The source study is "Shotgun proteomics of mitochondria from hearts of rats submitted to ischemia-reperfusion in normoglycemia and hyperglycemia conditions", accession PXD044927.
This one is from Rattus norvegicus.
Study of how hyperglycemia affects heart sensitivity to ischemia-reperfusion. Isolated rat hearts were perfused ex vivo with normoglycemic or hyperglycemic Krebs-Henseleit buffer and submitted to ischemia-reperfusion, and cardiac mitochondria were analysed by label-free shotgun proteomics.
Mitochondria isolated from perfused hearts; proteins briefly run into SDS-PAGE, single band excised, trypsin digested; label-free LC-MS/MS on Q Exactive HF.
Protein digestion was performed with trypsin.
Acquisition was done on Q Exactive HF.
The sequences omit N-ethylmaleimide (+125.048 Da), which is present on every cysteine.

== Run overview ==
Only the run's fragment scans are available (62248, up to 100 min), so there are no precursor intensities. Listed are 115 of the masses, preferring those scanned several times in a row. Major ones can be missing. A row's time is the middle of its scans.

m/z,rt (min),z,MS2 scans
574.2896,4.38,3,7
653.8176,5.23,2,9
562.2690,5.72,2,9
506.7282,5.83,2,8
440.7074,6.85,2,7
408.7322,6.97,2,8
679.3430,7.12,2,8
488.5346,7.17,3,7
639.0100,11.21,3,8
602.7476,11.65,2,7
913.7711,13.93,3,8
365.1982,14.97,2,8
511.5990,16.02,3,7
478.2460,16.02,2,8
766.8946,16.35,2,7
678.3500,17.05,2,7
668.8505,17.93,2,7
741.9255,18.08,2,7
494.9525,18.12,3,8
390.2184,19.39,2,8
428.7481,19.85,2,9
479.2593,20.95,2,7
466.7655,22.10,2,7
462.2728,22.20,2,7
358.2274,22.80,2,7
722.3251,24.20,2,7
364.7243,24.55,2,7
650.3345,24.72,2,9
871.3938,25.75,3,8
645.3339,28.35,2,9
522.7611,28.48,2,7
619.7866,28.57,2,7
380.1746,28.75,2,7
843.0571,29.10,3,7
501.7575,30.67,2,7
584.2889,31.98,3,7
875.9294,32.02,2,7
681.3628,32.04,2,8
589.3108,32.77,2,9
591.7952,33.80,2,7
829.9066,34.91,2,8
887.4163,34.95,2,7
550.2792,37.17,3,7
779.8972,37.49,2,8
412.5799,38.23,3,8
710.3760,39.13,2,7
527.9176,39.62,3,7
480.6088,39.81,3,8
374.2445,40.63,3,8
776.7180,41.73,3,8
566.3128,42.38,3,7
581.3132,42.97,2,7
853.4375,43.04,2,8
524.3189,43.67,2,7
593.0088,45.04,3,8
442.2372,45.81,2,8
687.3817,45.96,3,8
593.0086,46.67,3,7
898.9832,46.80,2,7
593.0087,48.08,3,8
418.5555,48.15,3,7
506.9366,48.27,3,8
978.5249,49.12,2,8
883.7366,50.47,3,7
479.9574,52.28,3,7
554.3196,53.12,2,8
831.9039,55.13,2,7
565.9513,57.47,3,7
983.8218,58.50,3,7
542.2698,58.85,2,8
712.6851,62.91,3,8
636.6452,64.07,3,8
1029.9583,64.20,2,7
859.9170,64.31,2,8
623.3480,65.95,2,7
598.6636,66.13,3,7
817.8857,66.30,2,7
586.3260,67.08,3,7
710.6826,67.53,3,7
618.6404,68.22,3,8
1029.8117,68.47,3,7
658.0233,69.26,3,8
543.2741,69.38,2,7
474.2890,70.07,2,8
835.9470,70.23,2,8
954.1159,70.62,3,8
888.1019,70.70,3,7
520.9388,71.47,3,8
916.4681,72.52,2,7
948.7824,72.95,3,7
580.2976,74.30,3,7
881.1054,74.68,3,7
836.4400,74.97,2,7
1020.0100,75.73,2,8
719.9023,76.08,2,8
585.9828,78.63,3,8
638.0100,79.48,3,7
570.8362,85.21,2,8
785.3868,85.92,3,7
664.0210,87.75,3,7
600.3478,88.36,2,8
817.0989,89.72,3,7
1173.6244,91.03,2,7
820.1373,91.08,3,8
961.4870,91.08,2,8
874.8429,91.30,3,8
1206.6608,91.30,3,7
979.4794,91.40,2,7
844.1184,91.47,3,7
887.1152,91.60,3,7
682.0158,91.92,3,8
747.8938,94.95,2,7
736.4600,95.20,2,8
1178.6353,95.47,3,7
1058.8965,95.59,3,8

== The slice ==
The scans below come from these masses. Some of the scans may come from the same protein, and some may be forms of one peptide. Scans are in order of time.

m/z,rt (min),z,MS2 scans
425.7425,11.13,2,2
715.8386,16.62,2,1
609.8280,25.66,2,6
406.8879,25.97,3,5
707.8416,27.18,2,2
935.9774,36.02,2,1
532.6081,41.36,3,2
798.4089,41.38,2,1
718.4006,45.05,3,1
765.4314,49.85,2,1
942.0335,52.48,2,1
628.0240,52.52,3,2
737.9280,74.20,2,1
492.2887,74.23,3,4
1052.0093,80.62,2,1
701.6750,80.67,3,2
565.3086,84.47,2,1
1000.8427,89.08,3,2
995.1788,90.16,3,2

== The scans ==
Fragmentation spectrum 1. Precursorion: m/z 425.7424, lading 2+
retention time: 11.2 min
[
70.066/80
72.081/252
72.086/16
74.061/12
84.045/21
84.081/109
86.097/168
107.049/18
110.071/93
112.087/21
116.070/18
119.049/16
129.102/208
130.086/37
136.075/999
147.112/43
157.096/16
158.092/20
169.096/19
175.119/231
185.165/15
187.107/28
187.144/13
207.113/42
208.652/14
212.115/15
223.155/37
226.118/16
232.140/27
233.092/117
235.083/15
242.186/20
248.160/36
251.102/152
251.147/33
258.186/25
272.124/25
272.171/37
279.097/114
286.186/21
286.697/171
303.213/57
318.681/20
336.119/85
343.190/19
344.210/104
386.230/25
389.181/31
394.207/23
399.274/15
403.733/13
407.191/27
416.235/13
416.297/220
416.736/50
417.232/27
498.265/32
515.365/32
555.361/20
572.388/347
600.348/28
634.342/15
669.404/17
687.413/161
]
Call: YDGVIKR
Estimated probability: 99%
Other possibilities: none
Protein: Dihydrolipoamide acetyltransferase component of pyruvate dehydrogenase complex (Dbt, F7EMY8)
Labelled peaks:
  175.119 y1
  303.213 y2
  416.297 y3
  515.365 y4
  258.186 y4^2+
  572.388 y5
  286.697 y5^2+
  687.413 y6
  344.210 y6^2+
  279.097 b2
  336.119 b3
  158.092 y1-NH3
  286.186 y2-NH3
  399.274 y3-NH3
  555.361 y5-NH3
  669.404 y6-H2O
  251.102 a2
  416.736 parent-H2O^2+
  417.232 parent-NH3^2+
  129.102 internal GV-CO
  157.096 internal GV
  242.186 internal IK
  272.124 internal DGV
  72.081 immonium V
  84.081 immonium K-NH3
  86.097 immonium L/I
  112.087 immonium R-NH3
  136.075 immonium Y

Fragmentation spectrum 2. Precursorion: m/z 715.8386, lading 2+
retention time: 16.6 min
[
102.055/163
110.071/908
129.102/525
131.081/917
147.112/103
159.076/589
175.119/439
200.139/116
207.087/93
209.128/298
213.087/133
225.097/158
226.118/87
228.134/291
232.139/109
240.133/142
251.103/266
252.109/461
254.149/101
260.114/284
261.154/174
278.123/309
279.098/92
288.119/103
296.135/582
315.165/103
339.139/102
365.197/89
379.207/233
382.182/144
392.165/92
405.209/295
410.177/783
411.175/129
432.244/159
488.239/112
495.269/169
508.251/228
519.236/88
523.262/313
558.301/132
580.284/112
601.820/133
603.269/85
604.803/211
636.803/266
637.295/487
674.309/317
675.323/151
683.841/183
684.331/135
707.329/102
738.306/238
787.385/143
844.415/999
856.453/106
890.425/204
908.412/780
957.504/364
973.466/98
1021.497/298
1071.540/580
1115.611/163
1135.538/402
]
Call: ASHNIGIAM[Oxidation]DTER
Estimated probability: 99%
Other possibilities: none
Protein: Dihydrolipoamide acetyltransferase component of pyruvate dehydrogenase complex (Dbt, F7EMY8)
Labelled peaks:
  175.119 y1
  405.209 y3
  738.306 y6
  908.412 y8
  1021.497 y9
  1135.538 y10
  636.803 y11^2+
  159.076 b2
  296.135 b3
  410.177 b4
  523.262 b5
  580.284 b6
  603.269 y5-CH4SO
  674.309 y6-CH4SO
  844.415 y8-CH4SO
  957.504 y9-CH4SO
  1071.540 y10-CH4SO
  604.803 y11-CH4SO^2+
  278.123 b3-H2O
  392.165 b4-H2O
  131.081 a2
  382.182 a4
  495.269 a5
  683.841 parent-CH4SO^2+
  707.329 parent-NH3^2+
  200.139 internal NI-CO
  207.087 internal SH-H2O
  225.097 internal SH
  228.134 internal NI
  252.109 internal HN
  339.139 internal SHN
  102.055 immonium E
  110.071 immonium H

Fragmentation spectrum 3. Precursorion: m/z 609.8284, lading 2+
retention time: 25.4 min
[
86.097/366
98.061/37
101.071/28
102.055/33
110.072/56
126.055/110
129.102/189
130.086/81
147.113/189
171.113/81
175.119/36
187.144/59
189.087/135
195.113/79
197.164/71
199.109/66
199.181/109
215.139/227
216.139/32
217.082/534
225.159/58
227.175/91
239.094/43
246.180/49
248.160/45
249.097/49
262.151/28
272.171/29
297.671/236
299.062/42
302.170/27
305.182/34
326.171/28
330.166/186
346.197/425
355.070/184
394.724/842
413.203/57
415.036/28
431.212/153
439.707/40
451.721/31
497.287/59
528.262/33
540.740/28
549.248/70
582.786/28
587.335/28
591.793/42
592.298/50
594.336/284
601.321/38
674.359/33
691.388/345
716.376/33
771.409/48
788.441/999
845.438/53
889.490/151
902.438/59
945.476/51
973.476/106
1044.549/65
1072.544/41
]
Call: SEITPPPPQPR
Estimated probability: 99%
Other possibilities: none
Protein: Dihydrolipoamide acetyltransferase component of pyruvate dehydrogenase complex (Dbt, F7EMY8)
Labelled peaks:
  175.119 y1
  272.171 y2
  497.287 y4
  594.336 y5
  297.671 y5^2+
  691.388 y6
  346.197 y6^2+
  788.441 y7
  394.724 y7^2+
  889.490 y8
  217.082 b2
  330.166 b3
  431.212 b4
  528.262 b5
  674.359 y6-NH3
  771.409 y7-NH3
  413.203 b4-H2O
  189.087 a2
  302.170 a3
  171.113 internal TP-CO
  187.144 internal IT-CO
  195.113 internal PP
  199.109 internal TP
  215.139 internal IT
  86.097 immonium L/I
  101.071 immonium Q
  102.055 immonium E

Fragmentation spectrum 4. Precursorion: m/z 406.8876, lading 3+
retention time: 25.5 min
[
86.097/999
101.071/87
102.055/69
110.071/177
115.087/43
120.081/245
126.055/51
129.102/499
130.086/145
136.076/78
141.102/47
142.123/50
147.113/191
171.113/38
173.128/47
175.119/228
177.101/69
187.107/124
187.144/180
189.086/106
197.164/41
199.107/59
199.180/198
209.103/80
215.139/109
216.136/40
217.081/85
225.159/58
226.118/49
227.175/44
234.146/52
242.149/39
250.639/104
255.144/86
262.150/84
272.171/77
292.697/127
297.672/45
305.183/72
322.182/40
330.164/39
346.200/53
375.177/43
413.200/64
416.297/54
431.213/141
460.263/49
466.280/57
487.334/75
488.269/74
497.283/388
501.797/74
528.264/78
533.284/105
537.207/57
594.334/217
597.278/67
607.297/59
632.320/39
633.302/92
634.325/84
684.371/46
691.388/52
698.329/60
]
The same neutral mass as scan 3, at another charge and at about the same time. Recurring here: scan 3's b5, y1, y2, y4, y5, y5^2+, y6 and y6^2+.
Call: SEITPPPPQPR
Estimated probability: 99%
Other possibilities: none
Protein: Dihydrolipoamide acetyltransferase component of pyruvate dehydrogenase complex (Dbt, F7EMY8)
Labelled peaks:
  175.119 y1
  272.171 y2
  497.283 y4
  594.334 y5
  297.672 y5^2+
  691.388 y6
  346.200 y6^2+
  217.081 b2
  330.164 b3
  431.213 b4
  528.264 b5
  255.144 y2-NH3
  413.200 b4-H2O
  189.086 a2
  86.097 immonium L/I
  101.071 immonium Q
  102.055 immonium E

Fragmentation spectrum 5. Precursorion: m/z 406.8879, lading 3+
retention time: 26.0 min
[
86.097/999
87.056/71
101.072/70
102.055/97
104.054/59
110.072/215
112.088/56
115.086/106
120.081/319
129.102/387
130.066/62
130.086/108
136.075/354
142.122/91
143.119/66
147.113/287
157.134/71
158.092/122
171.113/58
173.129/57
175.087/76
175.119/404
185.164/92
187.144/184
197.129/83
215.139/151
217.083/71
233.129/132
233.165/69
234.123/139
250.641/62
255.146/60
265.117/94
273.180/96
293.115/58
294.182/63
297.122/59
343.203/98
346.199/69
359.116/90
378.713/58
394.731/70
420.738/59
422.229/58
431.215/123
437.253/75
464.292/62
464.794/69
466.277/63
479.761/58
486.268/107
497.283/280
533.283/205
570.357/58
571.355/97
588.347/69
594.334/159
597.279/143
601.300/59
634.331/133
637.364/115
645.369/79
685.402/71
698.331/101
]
The same neutral mass as scan 3, in a different charge state. Recurring here: that scan's b2, b4, y1, y4, y5, y6^2+ and y7^2+.
Call: SEITPPPPQPR
Estimated probability: 99%
Other possibilities: none
Protein: Dihydrolipoamide acetyltransferase component of pyruvate dehydrogenase complex (Dbt, F7EMY8)
Labelled peaks:
  175.119 y1
  497.283 y4
  594.334 y5
  346.199 y6^2+
  394.731 y7^2+
  217.083 b2
  431.215 b4
  158.092 y1-NH3
  255.146 y2-NH3
  86.097 immonium L/I
  101.072 immonium Q
  102.055 immonium E
  112.088 immonium R-NH3

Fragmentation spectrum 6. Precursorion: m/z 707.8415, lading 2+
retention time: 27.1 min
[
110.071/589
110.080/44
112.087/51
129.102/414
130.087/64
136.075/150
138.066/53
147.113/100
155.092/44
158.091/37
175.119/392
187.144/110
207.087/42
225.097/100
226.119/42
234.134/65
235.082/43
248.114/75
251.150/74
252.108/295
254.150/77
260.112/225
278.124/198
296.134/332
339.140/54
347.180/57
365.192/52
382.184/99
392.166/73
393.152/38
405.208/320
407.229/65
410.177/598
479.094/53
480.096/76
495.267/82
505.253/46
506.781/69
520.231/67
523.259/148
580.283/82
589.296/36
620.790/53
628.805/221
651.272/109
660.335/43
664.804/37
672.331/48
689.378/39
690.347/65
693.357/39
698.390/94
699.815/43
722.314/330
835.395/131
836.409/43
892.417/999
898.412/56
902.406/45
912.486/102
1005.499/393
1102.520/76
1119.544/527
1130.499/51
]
Against scan 2, this peptide measures about 15.99 Da lighter. The peaks in common include that scan's b3, b4, b5, b6, y1 and y3. Moved by the same mass, divided by the ion's charge: that scan's y6 to 722.314, y8 to 892.417, y9 to 1005.499, y10 to 1119.544, y11^2+ to 628.805.
Call: ASHNIGIAMDTER
Estimated probability: 99%
Other possibilities: none
Protein: Dihydrolipoamide acetyltransferase component of pyruvate dehydrogenase complex (Dbt, F7EMY8)
Labelled peaks:
  175.119 y1
  405.208 y3
  520.231 y4
  651.272 y5
  722.314 y6
  835.395 y7
  892.417 y8
  1005.499 y9
  1119.544 y10
  628.805 y11^2+
  296.134 b3
  410.177 b4
  523.259 b5
  580.283 b6
  693.357 b7
  620.790 b12^2+
  158.091 y1-NH3
  1102.520 y10-NH3
  278.124 b3-H2O
  392.166 b4-H2O
  393.152 b4-NH3
  505.253 b5-H2O
  382.184 a4
  495.267 a5
  207.087 internal SH-H2O
  225.097 internal SH
  252.108 internal HN
  339.140 internal SHN
  365.192 internal HNI
  110.071 immonium H
  112.087 immonium R-NH3

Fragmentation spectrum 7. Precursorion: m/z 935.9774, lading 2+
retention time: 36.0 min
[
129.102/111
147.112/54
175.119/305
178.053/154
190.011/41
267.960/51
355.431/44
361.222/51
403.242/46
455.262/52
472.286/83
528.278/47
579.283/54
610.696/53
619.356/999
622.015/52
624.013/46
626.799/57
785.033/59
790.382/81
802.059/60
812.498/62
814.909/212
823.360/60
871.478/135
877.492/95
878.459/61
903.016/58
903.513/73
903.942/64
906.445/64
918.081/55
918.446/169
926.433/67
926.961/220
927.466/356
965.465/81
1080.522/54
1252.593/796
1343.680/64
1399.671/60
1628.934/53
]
Call: IEREHQISSGDFPSLR
Estimated probability: 90%
Other possibilities: none
Protein: EH domain-containing protein 1 (Ehd1, Q641Z6)
Labelled peaks:
  175.119 y1
  472.286 y4
  619.356 y5
  965.465 y9
  1343.680 y12
  814.909 y14^2+
  528.278 b4
  1252.593 b11
  626.799 b11^2+
  1399.671 b12
  455.262 y4-NH3
  926.961 parent-H2O^2+
  927.466 parent-NH3^2+

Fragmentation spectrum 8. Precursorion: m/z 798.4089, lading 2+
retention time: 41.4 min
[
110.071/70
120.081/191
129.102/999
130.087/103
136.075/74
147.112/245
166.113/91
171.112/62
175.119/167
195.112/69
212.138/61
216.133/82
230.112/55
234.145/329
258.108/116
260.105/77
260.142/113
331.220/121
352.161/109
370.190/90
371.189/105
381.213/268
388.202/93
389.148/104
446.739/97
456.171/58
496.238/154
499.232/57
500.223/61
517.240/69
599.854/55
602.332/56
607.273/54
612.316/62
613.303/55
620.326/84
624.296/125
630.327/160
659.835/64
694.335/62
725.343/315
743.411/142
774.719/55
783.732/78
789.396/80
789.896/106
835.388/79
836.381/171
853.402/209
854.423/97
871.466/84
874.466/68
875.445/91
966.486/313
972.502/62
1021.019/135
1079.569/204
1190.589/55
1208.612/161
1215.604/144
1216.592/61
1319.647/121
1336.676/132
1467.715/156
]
Call: KMQELLQTQDFSK
Estimated probability: 99%
Other possibilities: none
Protein: EH domain-containing protein 1 (Ehd1, Q641Z6)
Labelled peaks:
  147.112 y1
  234.145 y2
  381.213 y3
  496.238 y4
  624.296 y5
  725.343 y6
  853.402 y7
  966.486 y8
  1079.569 y9
  1208.612 y10
  1336.676 y11
  1467.715 y12
  260.142 b2
  388.202 b3
  517.240 b4
  630.327 b5
  743.411 b6
  871.466 b7
  972.502 b8
  1215.604 b10
  129.102 y1-H2O
  130.087 y1-NH3
  216.133 y2-H2O
  607.273 y5-NH3
  835.388 y7-H2O
  836.381 y7-NH3
  1190.589 y10-H2O
  1319.647 y11-NH3
  659.835 y11-H2O^2+
  370.190 b3-H2O
  499.232 b4-H2O
  500.223 b4-NH3
  612.316 b5-H2O
  613.303 b5-NH3
  602.332 a5
  789.396 parent-H2O^2+
  789.896 parent-NH3^2+
  230.112 internal QT
  258.108 internal QE
  260.105 internal MQ
  371.189 internal QEL
  389.148 internal MQE
  120.081 immonium F

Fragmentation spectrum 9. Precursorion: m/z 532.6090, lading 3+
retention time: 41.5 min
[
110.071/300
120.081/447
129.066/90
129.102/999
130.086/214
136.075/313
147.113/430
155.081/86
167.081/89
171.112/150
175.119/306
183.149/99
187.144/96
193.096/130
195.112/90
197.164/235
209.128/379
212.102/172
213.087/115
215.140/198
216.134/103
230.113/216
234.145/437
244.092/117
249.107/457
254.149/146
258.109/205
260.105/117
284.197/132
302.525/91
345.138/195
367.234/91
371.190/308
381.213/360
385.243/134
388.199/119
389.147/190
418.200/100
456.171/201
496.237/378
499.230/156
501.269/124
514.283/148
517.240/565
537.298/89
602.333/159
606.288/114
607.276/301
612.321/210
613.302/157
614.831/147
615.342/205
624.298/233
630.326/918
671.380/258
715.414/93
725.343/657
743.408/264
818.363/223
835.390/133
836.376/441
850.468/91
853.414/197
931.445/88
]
The same neutral mass as scan 8, in a different charge state and at about the same time. Shared peaks include that scan's b6, y1, y2, y3, y4, y5, y6 and y7.
Call: KMQELLQTQDFSK
Estimated probability: 99%
Other possibilities: none
Protein: EH domain-containing protein 1 (Ehd1, Q641Z6)
Labelled peaks:
  147.113 y1
  234.145 y2
  381.213 y3
  496.237 y4
  624.298 y5
  725.343 y6
  853.414 y7
  388.199 b3
  517.240 b4
  630.326 b5
  743.408 b6
  129.102 y1-H2O
  130.086 y1-NH3
  216.134 y2-H2O
  606.288 y5-H2O
  607.276 y5-NH3
  835.390 y7-H2O
  836.376 y7-NH3
  418.200 y7-H2O^2+
  499.230 b4-H2O
  612.321 b5-H2O
  613.302 b5-NH3
  602.333 a5
  715.414 a6
  212.102 internal QT-H2O
  230.113 internal QT
  244.092 internal QD
  258.109 internal QE
  260.105 internal MQ
  345.138 internal TQD
  371.190 internal QEL
  389.147 internal MQE
  120.081 immonium F

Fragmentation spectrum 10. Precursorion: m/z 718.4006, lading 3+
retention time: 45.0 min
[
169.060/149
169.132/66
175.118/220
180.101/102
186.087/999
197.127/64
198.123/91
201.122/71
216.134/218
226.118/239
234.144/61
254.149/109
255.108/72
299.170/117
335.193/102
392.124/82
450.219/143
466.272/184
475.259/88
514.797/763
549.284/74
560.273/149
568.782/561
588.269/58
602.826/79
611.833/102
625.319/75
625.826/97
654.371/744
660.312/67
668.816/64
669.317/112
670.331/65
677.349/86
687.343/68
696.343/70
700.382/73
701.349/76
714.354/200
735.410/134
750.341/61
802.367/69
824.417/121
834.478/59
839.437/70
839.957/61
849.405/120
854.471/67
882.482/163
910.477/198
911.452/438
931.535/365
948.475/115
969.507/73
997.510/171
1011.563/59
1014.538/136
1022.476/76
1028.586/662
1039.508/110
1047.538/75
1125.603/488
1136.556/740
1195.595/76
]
Call: DRPFPTPVSKPPVFLGKDR
Estimated probability: 99%
Other possibilities: none
Protein: Dihydrolipoamide acetyltransferase component of pyruvate dehydrogenase complex (Dbt, F7EMY8)
Labelled peaks:
  175.118 y1
  475.259 y4
  735.410 y6
  834.478 y7
  931.535 y8
  466.272 y8^2+
  1028.586 y9
  514.797 y9^2+
  714.354 b6
  910.477 b8
  997.510 b9
  1125.603 b10
  611.833 b11^2+
  839.957 b15^2+
  1011.563 y9-NH3
  255.108 b2-NH3
  696.343 b6-H2O
  602.826 b11-H2O^2+
  882.482 a8
  969.507 a9

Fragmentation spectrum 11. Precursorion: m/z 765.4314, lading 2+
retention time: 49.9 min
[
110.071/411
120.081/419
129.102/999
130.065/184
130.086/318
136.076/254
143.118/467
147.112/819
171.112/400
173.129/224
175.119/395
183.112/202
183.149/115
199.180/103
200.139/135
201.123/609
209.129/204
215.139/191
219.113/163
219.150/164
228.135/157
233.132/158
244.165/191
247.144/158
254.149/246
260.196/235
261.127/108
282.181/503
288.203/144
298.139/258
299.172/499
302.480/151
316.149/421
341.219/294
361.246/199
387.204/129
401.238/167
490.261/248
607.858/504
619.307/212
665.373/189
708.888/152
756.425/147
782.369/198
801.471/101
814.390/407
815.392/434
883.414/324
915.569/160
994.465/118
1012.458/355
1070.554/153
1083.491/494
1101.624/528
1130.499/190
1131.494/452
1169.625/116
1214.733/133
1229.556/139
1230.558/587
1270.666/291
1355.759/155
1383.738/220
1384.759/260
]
Call: LSDIGEGIREVTIK
Estimated probability: 99%
Other possibilities: none
Protein: Dihydrolipoamide acetyltransferase component of pyruvate dehydrogenase complex (Dbt, F7EMY8)
Labelled peaks:
  147.112 y1
  260.196 y2
  361.246 y3
  915.569 y8
  1101.624 y10
  1214.733 y11
  607.858 y11^2+
  665.373 y12^2+
  708.888 y13^2+
  201.123 b2
  316.149 b3
  1070.554 b10
  1169.625 b11
  1270.666 b12
  1383.738 b13
  129.102 y1-H2O
  130.086 y1-NH3
  183.112 b2-H2O
  298.139 b3-H2O
  173.129 a2
  1355.759 a13
  756.425 parent-H2O^2+

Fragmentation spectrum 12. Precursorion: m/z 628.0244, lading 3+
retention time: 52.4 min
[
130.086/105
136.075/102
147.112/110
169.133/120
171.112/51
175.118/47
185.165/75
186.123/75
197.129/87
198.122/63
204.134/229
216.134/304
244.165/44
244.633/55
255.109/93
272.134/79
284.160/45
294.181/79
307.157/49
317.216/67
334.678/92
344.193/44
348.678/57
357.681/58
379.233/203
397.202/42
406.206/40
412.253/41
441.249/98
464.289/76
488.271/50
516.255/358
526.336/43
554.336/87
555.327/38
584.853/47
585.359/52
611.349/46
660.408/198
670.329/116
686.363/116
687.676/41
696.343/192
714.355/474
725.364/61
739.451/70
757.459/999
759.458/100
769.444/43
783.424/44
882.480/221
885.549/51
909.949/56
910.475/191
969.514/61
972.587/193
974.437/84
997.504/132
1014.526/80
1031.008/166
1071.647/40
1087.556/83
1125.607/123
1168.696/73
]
Relative to scan 10, the neutral mass is about 271.13 Da lighter. Shared peaks include scan 10's b6, b8, b9 and b10. Shifted by that mass, divided by the ion's charge: scan 10's y4 to 204.134 (y2 here), y6 to 464.289 (y4 here), y8 to 660.408 (y6 here), y9 to 757.459 (y7 here), y9^2+ to 379.233 (y7^2+ here).
Call: DRPFPTPVSKPPVFLGK
Estimated probability: 99%
Other possibilities: none
Protein: Dihydrolipoamide acetyltransferase component of pyruvate dehydrogenase complex (Dbt, F7EMY8)
Labelled peaks:
  147.112 y1
  204.134 y2
  317.216 y3
  464.289 y4
  660.408 y6
  757.459 y7
  379.233 y7^2+
  885.549 y8
  972.587 y9
  1071.647 y10
  1168.696 y11
  584.853 y11^2+
  272.134 b2
  516.255 b4
  307.157 b5^2+
  714.355 b6
  357.681 b6^2+
  406.206 b7^2+
  910.475 b8
  997.504 b9
  1125.607 b10
  783.424 b14^2+
  130.086 y1-NH3
  186.123 y2-H2O
  255.109 b2-NH3
  696.343 b6-H2O
  348.678 b6-H2O^2+
  397.202 b7-H2O^2+
  686.363 a6
  882.480 a8
  969.514 a9
  169.133 internal PV-CO
  171.112 internal LG
  197.129 internal PV
  198.122 internal SK-H2O
  216.134 internal SK
  284.160 internal PVS
  294.181 internal PPV
  344.193 internal PVF
  412.253 internal PVSK
  441.249 internal PPVF
  554.336 internal PPVFL
  611.349 internal PPVFLG
  585.359 y11^2+ M+1

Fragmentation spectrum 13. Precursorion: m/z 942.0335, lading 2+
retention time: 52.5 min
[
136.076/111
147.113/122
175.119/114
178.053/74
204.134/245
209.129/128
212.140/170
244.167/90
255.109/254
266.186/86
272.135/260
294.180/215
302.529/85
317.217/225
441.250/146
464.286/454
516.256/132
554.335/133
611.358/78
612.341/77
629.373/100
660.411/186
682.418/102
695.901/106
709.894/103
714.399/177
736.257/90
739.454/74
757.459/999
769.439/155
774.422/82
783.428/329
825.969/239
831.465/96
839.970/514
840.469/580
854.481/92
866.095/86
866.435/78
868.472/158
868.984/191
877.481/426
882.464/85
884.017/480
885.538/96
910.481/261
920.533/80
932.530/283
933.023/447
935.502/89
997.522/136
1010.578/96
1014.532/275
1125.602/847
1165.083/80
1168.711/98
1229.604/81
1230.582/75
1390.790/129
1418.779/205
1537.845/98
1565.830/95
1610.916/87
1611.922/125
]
Call: DRPFPTPVSKPPVFLGK with an M+1 precursor
Estimated probability: 99%
Other possibilities: none
Protein: Dihydrolipoamide acetyltransferase component of pyruvate dehydrogenase complex (Dbt, F7EMY8)
Labelled peaks:
  147.113 y1
  204.134 y2
  317.217 y3
  464.286 y4
  660.411 y6
  757.459 y7
  1168.711 y11
  1610.916 y15
  884.017 y16^2+
  272.135 b2
  516.256 b4
  910.481 b8
  997.522 b9
  1125.602 b10
  1418.779 b13
  709.894 b13^2+
  1565.830 b14
  783.428 b14^2+
  839.970 b15^2+
  868.472 b16^2+
  255.109 b2-NH3
  774.422 b14-H2O^2+
  831.465 b15-NH3^2+
  1390.790 a13
  1537.845 a14
  932.530 parent-H2O^2+
  933.023 parent-NH3^2+
  294.180 internal PPV
  441.250 internal PPVF
  554.335 internal PPVFL
  611.358 internal PPVFLG
  840.469 b15^2+ M+1
  1611.922 y15 M+1

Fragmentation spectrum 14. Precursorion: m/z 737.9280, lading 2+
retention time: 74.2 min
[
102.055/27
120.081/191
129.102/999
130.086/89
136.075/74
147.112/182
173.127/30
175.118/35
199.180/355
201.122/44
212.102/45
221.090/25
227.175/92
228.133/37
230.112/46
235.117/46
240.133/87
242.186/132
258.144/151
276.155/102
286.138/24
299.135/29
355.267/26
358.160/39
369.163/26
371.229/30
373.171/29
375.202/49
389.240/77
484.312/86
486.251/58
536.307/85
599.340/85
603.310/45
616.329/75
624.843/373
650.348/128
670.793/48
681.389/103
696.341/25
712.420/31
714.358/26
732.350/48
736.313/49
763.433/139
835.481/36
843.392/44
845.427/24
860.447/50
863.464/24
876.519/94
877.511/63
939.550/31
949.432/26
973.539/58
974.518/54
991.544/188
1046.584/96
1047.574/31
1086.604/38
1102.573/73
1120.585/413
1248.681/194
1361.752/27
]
Call: ILKEDILNFLEK
Estimated probability: 99%
Other possibilities: none
Protein: Dihydrolipoamide acetyltransferase component of pyruvate dehydrogenase complex (Dbt, F7EMY8)
Labelled peaks:
  147.112 y1
  276.155 y2
  389.240 y3
  536.307 y4
  650.348 y5
  763.433 y6
  876.519 y7
  991.544 y8
  1120.585 y9
  1248.681 y10
  624.843 y10^2+
  1361.752 y11
  681.389 y11^2+
  227.175 b2
  355.267 b3
  484.312 b4
  599.340 b5
  712.420 b6
  939.550 b8
  1086.604 b9
  129.102 y1-H2O
  130.086 y1-NH3
  258.144 y2-H2O
  371.229 y3-H2O
  973.539 y8-H2O
  974.518 y8-NH3
  1102.573 y9-H2O
  616.329 y10-NH3^2+
  199.180 a2
  228.133 internal LN
  242.186 internal LK
  358.160 internal EDI
  373.171 internal KED
  375.202 internal LNF
  102.055 immonium E
  120.081 immonium F

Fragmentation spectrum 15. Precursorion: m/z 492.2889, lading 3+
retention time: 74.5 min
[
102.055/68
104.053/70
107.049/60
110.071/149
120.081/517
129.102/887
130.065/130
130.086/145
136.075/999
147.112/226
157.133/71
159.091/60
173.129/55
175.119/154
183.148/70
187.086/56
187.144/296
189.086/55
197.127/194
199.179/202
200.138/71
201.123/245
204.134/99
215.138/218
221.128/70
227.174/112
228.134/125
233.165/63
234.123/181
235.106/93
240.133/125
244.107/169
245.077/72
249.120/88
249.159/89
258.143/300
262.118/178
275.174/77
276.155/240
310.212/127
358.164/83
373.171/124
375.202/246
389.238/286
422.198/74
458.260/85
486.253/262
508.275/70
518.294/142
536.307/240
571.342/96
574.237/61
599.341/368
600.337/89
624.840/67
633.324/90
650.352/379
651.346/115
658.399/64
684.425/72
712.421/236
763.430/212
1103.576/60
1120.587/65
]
The same neutral mass as scan 14, in a different charge state and at about the same time. Shared peaks include scan 14's y1, y2, y3, y4, y5, y6, y9 and y10^2+.
Call: ILKEDILNFLEK
Estimated probability: 99%
Other possibilities: none
Protein: Dihydrolipoamide acetyltransferase component of pyruvate dehydrogenase complex (Dbt, F7EMY8)
Labelled peaks:
  147.112 y1
  276.155 y2
  389.238 y3
  536.307 y4
  650.352 y5
  763.430 y6
  1120.587 y9
  624.840 y10^2+
  227.174 b2
  599.341 b5
  712.421 b6
  129.102 y1-H2O
  130.086 y1-NH3
  258.143 y2-H2O
  518.294 y4-H2O
  633.324 y5-NH3
  199.179 a2
  571.342 a5
  684.425 a6
  373.171 internal KED
  375.202 internal LNF
  486.253 internal LKED
  102.055 immonium E
  120.081 immonium F

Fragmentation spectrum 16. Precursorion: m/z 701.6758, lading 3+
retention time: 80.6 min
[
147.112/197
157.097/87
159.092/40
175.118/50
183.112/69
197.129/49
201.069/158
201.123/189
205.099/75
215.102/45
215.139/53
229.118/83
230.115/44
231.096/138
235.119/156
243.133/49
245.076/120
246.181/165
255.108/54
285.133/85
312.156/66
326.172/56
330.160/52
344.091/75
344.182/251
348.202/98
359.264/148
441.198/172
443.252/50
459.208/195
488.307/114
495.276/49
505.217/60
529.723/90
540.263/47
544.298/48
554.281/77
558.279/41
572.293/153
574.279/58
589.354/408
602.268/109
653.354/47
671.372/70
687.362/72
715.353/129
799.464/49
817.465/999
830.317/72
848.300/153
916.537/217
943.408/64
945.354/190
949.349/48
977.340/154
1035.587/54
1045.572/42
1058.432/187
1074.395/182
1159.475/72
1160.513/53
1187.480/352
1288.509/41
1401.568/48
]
Call: IPHFGYCDEVDLTELVK
Estimated probability: 99%
Other possibilities: none
Protein: Dihydrolipoamide acetyltransferase component of pyruvate dehydrogenase complex (Dbt, F7EMY8)
Labelled peaks:
  147.112 y1
  246.181 y2
  359.264 y3
  488.307 y4
  589.354 y5
  817.465 y7
  916.537 y8
  1045.572 y9
  348.202 b3
  715.353 b6
  943.408 b7
  1058.432 b8
  529.723 b8^2+
  1187.480 b9
  1401.568 b11
  572.293 y10-NH3^2+
  687.362 a6
  197.129 internal LT-H2O
  201.123 internal EV-CO
  215.102 internal VD
  215.139 internal LT
  229.118 internal EV
  231.096 internal TE
  235.119 internal PH
  243.133 internal EL
  245.076 internal DE
  285.133 internal HF
  326.172 internal LTE-H2O
  344.091 internal CD
  344.182 internal LTE
  443.252 internal TELV
  459.208 internal DLTE
  505.217 internal HFGY
  602.268 internal PHFGY

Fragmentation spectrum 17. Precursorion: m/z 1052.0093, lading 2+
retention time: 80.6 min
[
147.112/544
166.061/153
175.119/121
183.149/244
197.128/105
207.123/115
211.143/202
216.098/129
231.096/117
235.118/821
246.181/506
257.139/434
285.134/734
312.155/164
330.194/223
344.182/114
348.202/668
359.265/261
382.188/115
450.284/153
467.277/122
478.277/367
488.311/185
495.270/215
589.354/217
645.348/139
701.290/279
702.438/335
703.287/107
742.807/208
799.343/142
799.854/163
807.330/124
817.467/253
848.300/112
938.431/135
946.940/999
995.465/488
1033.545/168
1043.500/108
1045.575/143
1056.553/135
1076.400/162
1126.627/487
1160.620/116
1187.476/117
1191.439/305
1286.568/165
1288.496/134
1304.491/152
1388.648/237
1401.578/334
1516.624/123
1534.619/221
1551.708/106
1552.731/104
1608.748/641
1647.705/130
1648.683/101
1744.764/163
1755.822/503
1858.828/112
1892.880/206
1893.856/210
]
The same neutral mass as scan 16, at another charge and at about the same time. Shared peaks include scan 16's b11, y1, y2, y3, y4, y5, y7 and y9.
Call: IPHFGYCDEVDLTELVK
Estimated probability: 99%
Other possibilities: none
Protein: Dihydrolipoamide acetyltransferase component of pyruvate dehydrogenase complex (Dbt, F7EMY8)
Labelled peaks:
  147.112 y1
  246.181 y2
  359.265 y3
  488.311 y4
  589.354 y5
  702.438 y6
  817.467 y7
  1045.575 y9
  1388.648 y11
  1551.708 y12
  1608.748 y13
  1755.822 y14
  1892.880 y15
  946.940 y15^2+
  995.465 y16^2+
  211.143 b2
  348.202 b3
  495.270 b4
  1187.476 b9
  1401.578 b11
  701.290 b11^2+
  1744.764 b14
  938.431 y15-NH3^2+
  330.194 b3-H2O
  799.343 b13-H2O^2+
  183.149 a2
  467.277 a4
  1043.500 parent-NH3^2+
  207.123 internal PH-CO
  231.096 internal TE
  235.118 internal PH
  257.139 internal HF-CO
  285.134 internal HF
  344.182 internal LTE
  382.188 internal PHF

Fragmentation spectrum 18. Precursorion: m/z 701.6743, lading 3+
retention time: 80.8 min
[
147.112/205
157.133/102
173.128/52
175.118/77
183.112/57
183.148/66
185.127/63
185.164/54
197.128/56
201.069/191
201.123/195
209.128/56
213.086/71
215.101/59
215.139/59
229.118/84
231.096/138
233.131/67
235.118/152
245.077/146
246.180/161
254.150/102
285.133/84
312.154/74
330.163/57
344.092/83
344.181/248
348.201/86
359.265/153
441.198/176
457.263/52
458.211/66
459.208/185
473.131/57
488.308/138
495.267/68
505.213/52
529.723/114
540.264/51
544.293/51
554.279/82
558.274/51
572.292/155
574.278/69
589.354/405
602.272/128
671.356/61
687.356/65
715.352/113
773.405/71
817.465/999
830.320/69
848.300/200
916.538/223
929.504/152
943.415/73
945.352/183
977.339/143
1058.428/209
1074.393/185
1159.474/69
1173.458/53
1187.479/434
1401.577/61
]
The same neutral mass as scan 17, at another charge and at about the same time. The peaks in common include that scan's b9, b11, y1, y2, y3, y4, y5 and y7.
Call: IPHFGYCDEVDLTELVK
Estimated probability: 99%
Other possibilities: none
Protein: Dihydrolipoamide acetyltransferase component of pyruvate dehydrogenase complex (Dbt, F7EMY8)
Labelled peaks:
  147.112 y1
  246.180 y2
  359.265 y3
  488.308 y4
  589.354 y5
  817.465 y7
  916.538 y8
  348.201 b3
  495.267 b4
  715.352 b6
  943.415 b7
  1058.428 b8
  529.723 b8^2+
  1187.479 b9
  1401.577 b11
  572.292 y10-NH3^2+
  183.148 a2
  687.356 a6
  197.128 internal LT-H2O
  201.123 internal EV-CO
  213.086 internal TE-H2O
  215.101 internal VD
  215.139 internal LT
  229.118 internal EV
  231.096 internal TE
  235.118 internal PH
  245.077 internal DE
  285.133 internal HF
  312.154 internal DLT-H2O
  330.163 internal DLT
  344.092 internal CD
  344.181 internal LTE
  457.263 internal LTEL
  459.208 internal DLTE
  473.131 internal CDE
  602.272 internal PHFGY

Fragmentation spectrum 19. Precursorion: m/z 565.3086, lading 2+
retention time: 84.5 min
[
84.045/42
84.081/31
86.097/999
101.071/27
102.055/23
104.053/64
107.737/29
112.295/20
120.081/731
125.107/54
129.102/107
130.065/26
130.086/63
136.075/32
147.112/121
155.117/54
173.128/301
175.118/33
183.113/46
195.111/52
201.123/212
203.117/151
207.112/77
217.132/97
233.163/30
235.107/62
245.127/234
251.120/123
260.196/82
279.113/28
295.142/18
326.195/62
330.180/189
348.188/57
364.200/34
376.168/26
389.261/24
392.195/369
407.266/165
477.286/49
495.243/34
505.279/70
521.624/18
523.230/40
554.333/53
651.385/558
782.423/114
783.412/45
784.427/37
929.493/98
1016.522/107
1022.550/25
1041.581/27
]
Call: LSFMPFFLK
Estimated probability: 99%
Other possibilities: none
Protein: Dihydrolipoamide acetyltransferase component of pyruvate dehydrogenase complex (Dbt, F7EMY8)
Labelled peaks:
  147.112 y1
  260.196 y2
  407.266 y3
  554.333 y4
  651.385 y5
  326.195 y5^2+
  782.423 y6
  929.493 y7
  1016.522 y8
  201.123 b2
  348.188 b3
  129.102 y1-H2O
  130.086 y1-NH3
  183.113 b2-H2O
  330.180 b3-H2O
  173.128 a2
  207.112 internal SF-CO
  217.132 internal PF-CO
  235.107 internal SF
  245.127 internal PF
  251.120 internal FM-CO
  279.113 internal FM
  295.142 internal FF
  376.168 internal FMP
  392.195 internal PFF
  505.279 internal PFFL
  84.081 immonium K-NH3
  86.097 immonium L/I
  104.053 immonium M
  120.081 immonium F

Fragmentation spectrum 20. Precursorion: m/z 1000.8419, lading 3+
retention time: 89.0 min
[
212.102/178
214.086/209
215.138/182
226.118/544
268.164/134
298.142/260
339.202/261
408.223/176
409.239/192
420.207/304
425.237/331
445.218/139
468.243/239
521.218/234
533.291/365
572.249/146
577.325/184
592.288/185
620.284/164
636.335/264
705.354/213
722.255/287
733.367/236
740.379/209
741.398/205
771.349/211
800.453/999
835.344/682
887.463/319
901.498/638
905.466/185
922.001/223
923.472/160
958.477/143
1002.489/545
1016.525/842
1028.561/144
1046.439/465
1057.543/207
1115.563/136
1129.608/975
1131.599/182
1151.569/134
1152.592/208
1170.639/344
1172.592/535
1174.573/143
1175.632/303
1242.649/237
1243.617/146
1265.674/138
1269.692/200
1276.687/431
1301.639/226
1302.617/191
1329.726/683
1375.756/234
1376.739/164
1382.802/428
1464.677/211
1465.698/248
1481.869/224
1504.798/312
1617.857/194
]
Call: FM[Oxidation]CAQLPNPVLDSISIIDTPGILSGEK with an M+1 precursor
Estimated probability: 90%
Other possibilities: none
Protein: EH domain-containing protein 1 (Ehd1, Q641Z6)
Labelled peaks:
  420.207 y4
  533.291 y5
  800.453 y8
  901.498 y9
  1016.525 y10
  1129.608 y11
  1329.726 y13
  722.255 b5
  835.344 b6
  1046.439 b8
  771.349 b6-CH4SO
  268.164 internal PGI
  339.202 internal QLP
  408.223 internal PNPV
  425.237 internal PVLD
  636.335 internal PNPVLD

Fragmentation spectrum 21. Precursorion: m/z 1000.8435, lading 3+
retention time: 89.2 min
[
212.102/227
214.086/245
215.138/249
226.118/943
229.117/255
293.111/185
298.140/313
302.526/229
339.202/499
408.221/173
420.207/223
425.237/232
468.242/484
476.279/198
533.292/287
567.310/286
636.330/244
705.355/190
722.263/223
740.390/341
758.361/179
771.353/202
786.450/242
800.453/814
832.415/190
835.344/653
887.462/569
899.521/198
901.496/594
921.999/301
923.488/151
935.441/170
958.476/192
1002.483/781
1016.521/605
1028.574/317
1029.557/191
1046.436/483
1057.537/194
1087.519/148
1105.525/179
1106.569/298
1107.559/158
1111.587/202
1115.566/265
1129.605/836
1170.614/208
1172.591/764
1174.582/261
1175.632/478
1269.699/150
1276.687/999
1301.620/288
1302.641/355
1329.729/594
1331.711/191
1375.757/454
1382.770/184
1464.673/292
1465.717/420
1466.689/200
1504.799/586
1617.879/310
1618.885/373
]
Call: FM[Oxidation]CAQLPNPVLDSISIIDTPGILSGEK with an M+1 precursor
Estimated probability: 90%
Other possibilities: none
Protein: EH domain-containing protein 1 (Ehd1, Q641Z6)
Labelled peaks:
  420.207 y4
  533.292 y5
  800.453 y8
  901.496 y9
  1016.521 y10
  1129.605 y11
  1329.729 y13
  722.263 b5
  835.344 b6
  1046.436 b8
  1111.587 y11-H2O
  339.202 internal QLP
  408.221 internal PNPV
  425.237 internal PVLD
  636.330 internal PNPVLD

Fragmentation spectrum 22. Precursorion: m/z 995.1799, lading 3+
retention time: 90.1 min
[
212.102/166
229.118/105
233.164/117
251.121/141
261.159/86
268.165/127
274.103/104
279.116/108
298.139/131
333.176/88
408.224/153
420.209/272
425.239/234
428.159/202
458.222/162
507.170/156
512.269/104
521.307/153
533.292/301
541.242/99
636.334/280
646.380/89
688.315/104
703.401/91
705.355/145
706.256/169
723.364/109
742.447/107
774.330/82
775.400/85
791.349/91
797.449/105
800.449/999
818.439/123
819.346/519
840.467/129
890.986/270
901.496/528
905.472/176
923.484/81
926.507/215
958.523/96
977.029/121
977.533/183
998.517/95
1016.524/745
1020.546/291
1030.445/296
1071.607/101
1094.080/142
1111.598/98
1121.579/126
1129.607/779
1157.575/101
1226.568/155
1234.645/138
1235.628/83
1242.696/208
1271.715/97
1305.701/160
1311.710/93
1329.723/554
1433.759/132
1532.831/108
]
Call: FMCAQLPNPVLDSISIIDTPGILSGEK
Estimated probability: 99%
Other possibilities: none
Protein: EH domain-containing protein 1 (Ehd1, Q641Z6)
Labelled peaks:
  333.176 y3
  420.209 y4
  533.292 y5
  646.380 y6
  703.401 y7
  800.449 y8
  901.496 y9
  1016.524 y10
  1129.607 y11
  1242.696 y12
  1329.723 y13
  977.533 y19^2+
  279.116 b2
  507.170 b3
  819.346 b6
  1030.445 b8
  1226.568 b10
  998.517 y10-H2O
  1111.598 y11-H2O
  1311.710 y13-H2O
  251.121 a2
  212.102 internal PN
  229.118 internal LD
  268.165 internal PGI
  408.224 internal PNPV
  425.239 internal PVLD
  428.159 internal CAQ
  512.269 internal PVLDS
  521.307 internal PNPVL
  541.242 internal CAQL
  636.334 internal PNPVLD
Apparently also in the isolation window: SGELAVQALEQFATVVEAK (2+), giving b3 274.103, b5 458.222, y10 1121.579, y12 1305.701, y13 1433.759, y14 1532.831

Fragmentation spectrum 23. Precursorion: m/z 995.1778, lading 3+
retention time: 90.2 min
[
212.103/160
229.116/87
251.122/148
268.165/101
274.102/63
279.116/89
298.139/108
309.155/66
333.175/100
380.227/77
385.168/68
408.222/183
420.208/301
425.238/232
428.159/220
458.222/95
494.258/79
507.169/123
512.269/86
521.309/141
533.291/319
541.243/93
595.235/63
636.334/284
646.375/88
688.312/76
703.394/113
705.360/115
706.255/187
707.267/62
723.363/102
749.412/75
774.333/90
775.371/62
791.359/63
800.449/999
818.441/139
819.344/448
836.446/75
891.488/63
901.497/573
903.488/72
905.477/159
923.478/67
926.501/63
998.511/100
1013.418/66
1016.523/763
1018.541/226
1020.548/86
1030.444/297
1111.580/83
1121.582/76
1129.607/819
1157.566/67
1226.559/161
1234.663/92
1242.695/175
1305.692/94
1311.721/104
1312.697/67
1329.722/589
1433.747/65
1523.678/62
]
Same precursor as scan 22 and at about the same time. The peaks in common include that scan's y6, y7, y8, y9, y10, y11, y12 and y13.
Call: FMCAQLPNPVLDSISIIDTPGILSGEK
Estimated probability: 99%
Other possibilities: none
Protein: EH domain-containing protein 1 (Ehd1, Q641Z6)
Labelled peaks:
  333.175 y3
  420.208 y4
  533.291 y5
  646.375 y6
  703.394 y7
  800.449 y8
  901.497 y9
  1016.523 y10
  1129.607 y11
  1242.695 y12
  1329.722 y13
  279.116 b2
  507.169 b3
  819.344 b6
  1030.444 b8
  1226.559 b10
  998.511 y10-H2O
  1311.721 y13-H2O
  1312.697 y13-NH3
  1013.418 b8-NH3
  251.122 a2
  791.359 a6
  212.103 internal PN
  229.116 internal LD
  268.165 internal PGI
  309.155 internal PNP
  408.222 internal PNPV
  425.238 internal PVLD
  428.159 internal CAQ
  512.269 internal PVLDS
  521.309 internal PNPVL
  541.243 internal CAQL
  636.334 internal PNPVLD
Apparently also in the isolation window: SGELAVQALEQFATVVEAK (2+), giving b3 274.102, b5 458.222, y10 1121.582, y11 1234.663, y12 1305.692

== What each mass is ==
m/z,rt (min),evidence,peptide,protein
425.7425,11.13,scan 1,YDGVIKR,Dbt
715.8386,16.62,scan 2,ASHNIGIAM[Oxidation]DTER,Dbt
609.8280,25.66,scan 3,SEITPPPPQPR,Dbt
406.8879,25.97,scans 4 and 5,SEITPPPPQPR,Dbt
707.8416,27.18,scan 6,ASHNIGIAMDTER,Dbt
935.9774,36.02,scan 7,IEREHQISSGDFPSLR,Ehd1
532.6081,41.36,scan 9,KMQELLQTQDFSK,Ehd1
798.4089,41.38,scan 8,KMQELLQTQDFSK,Ehd1
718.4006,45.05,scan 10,DRPFPTPVSKPPVFLGKDR,Dbt
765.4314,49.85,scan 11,LSDIGEGIREVTIK,Dbt
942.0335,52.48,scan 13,DRPFPTPVSKPPVFLGK with an M+1 precursor,Dbt
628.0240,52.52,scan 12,DRPFPTPVSKPPVFLGK,Dbt
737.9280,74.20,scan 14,ILKEDILNFLEK,Dbt
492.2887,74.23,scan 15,ILKEDILNFLEK,Dbt
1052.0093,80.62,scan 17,IPHFGYCDEVDLTELVK,Dbt
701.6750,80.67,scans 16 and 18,IPHFGYCDEVDLTELVK,Dbt
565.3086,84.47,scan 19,LSFMPFFLK,Dbt
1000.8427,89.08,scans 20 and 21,FM[Oxidation]CAQLPNPVLDSISIIDTPGILSGEK with an M+1 precursor,Ehd1
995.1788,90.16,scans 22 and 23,FMCAQLPNPVLDSISIIDTPGILSGEK,Ehd1

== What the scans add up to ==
- Scans 1, 2, 3, 4, 5, 6, 10, 11, 12, 13, 14, 15, 16, 17, 18 and 19: 9 peptides of Dihydrolipoamide acetyltransferase component of pyruvate dehydrogenase complex (Dbt, F7EMY8). These scans cover residues 69-82, 114-120, 200-211, 223-252, 273-289, 305-313 and 340-352 of its 482 residues.
- Scans 7, 8, 9, 20, 21, 22 and 23: 3 peptides of EH domain-containing protein 1 (Ehd1, Q641Z6). These scans cover residues 136-162 and 342-370 of its 534 residues.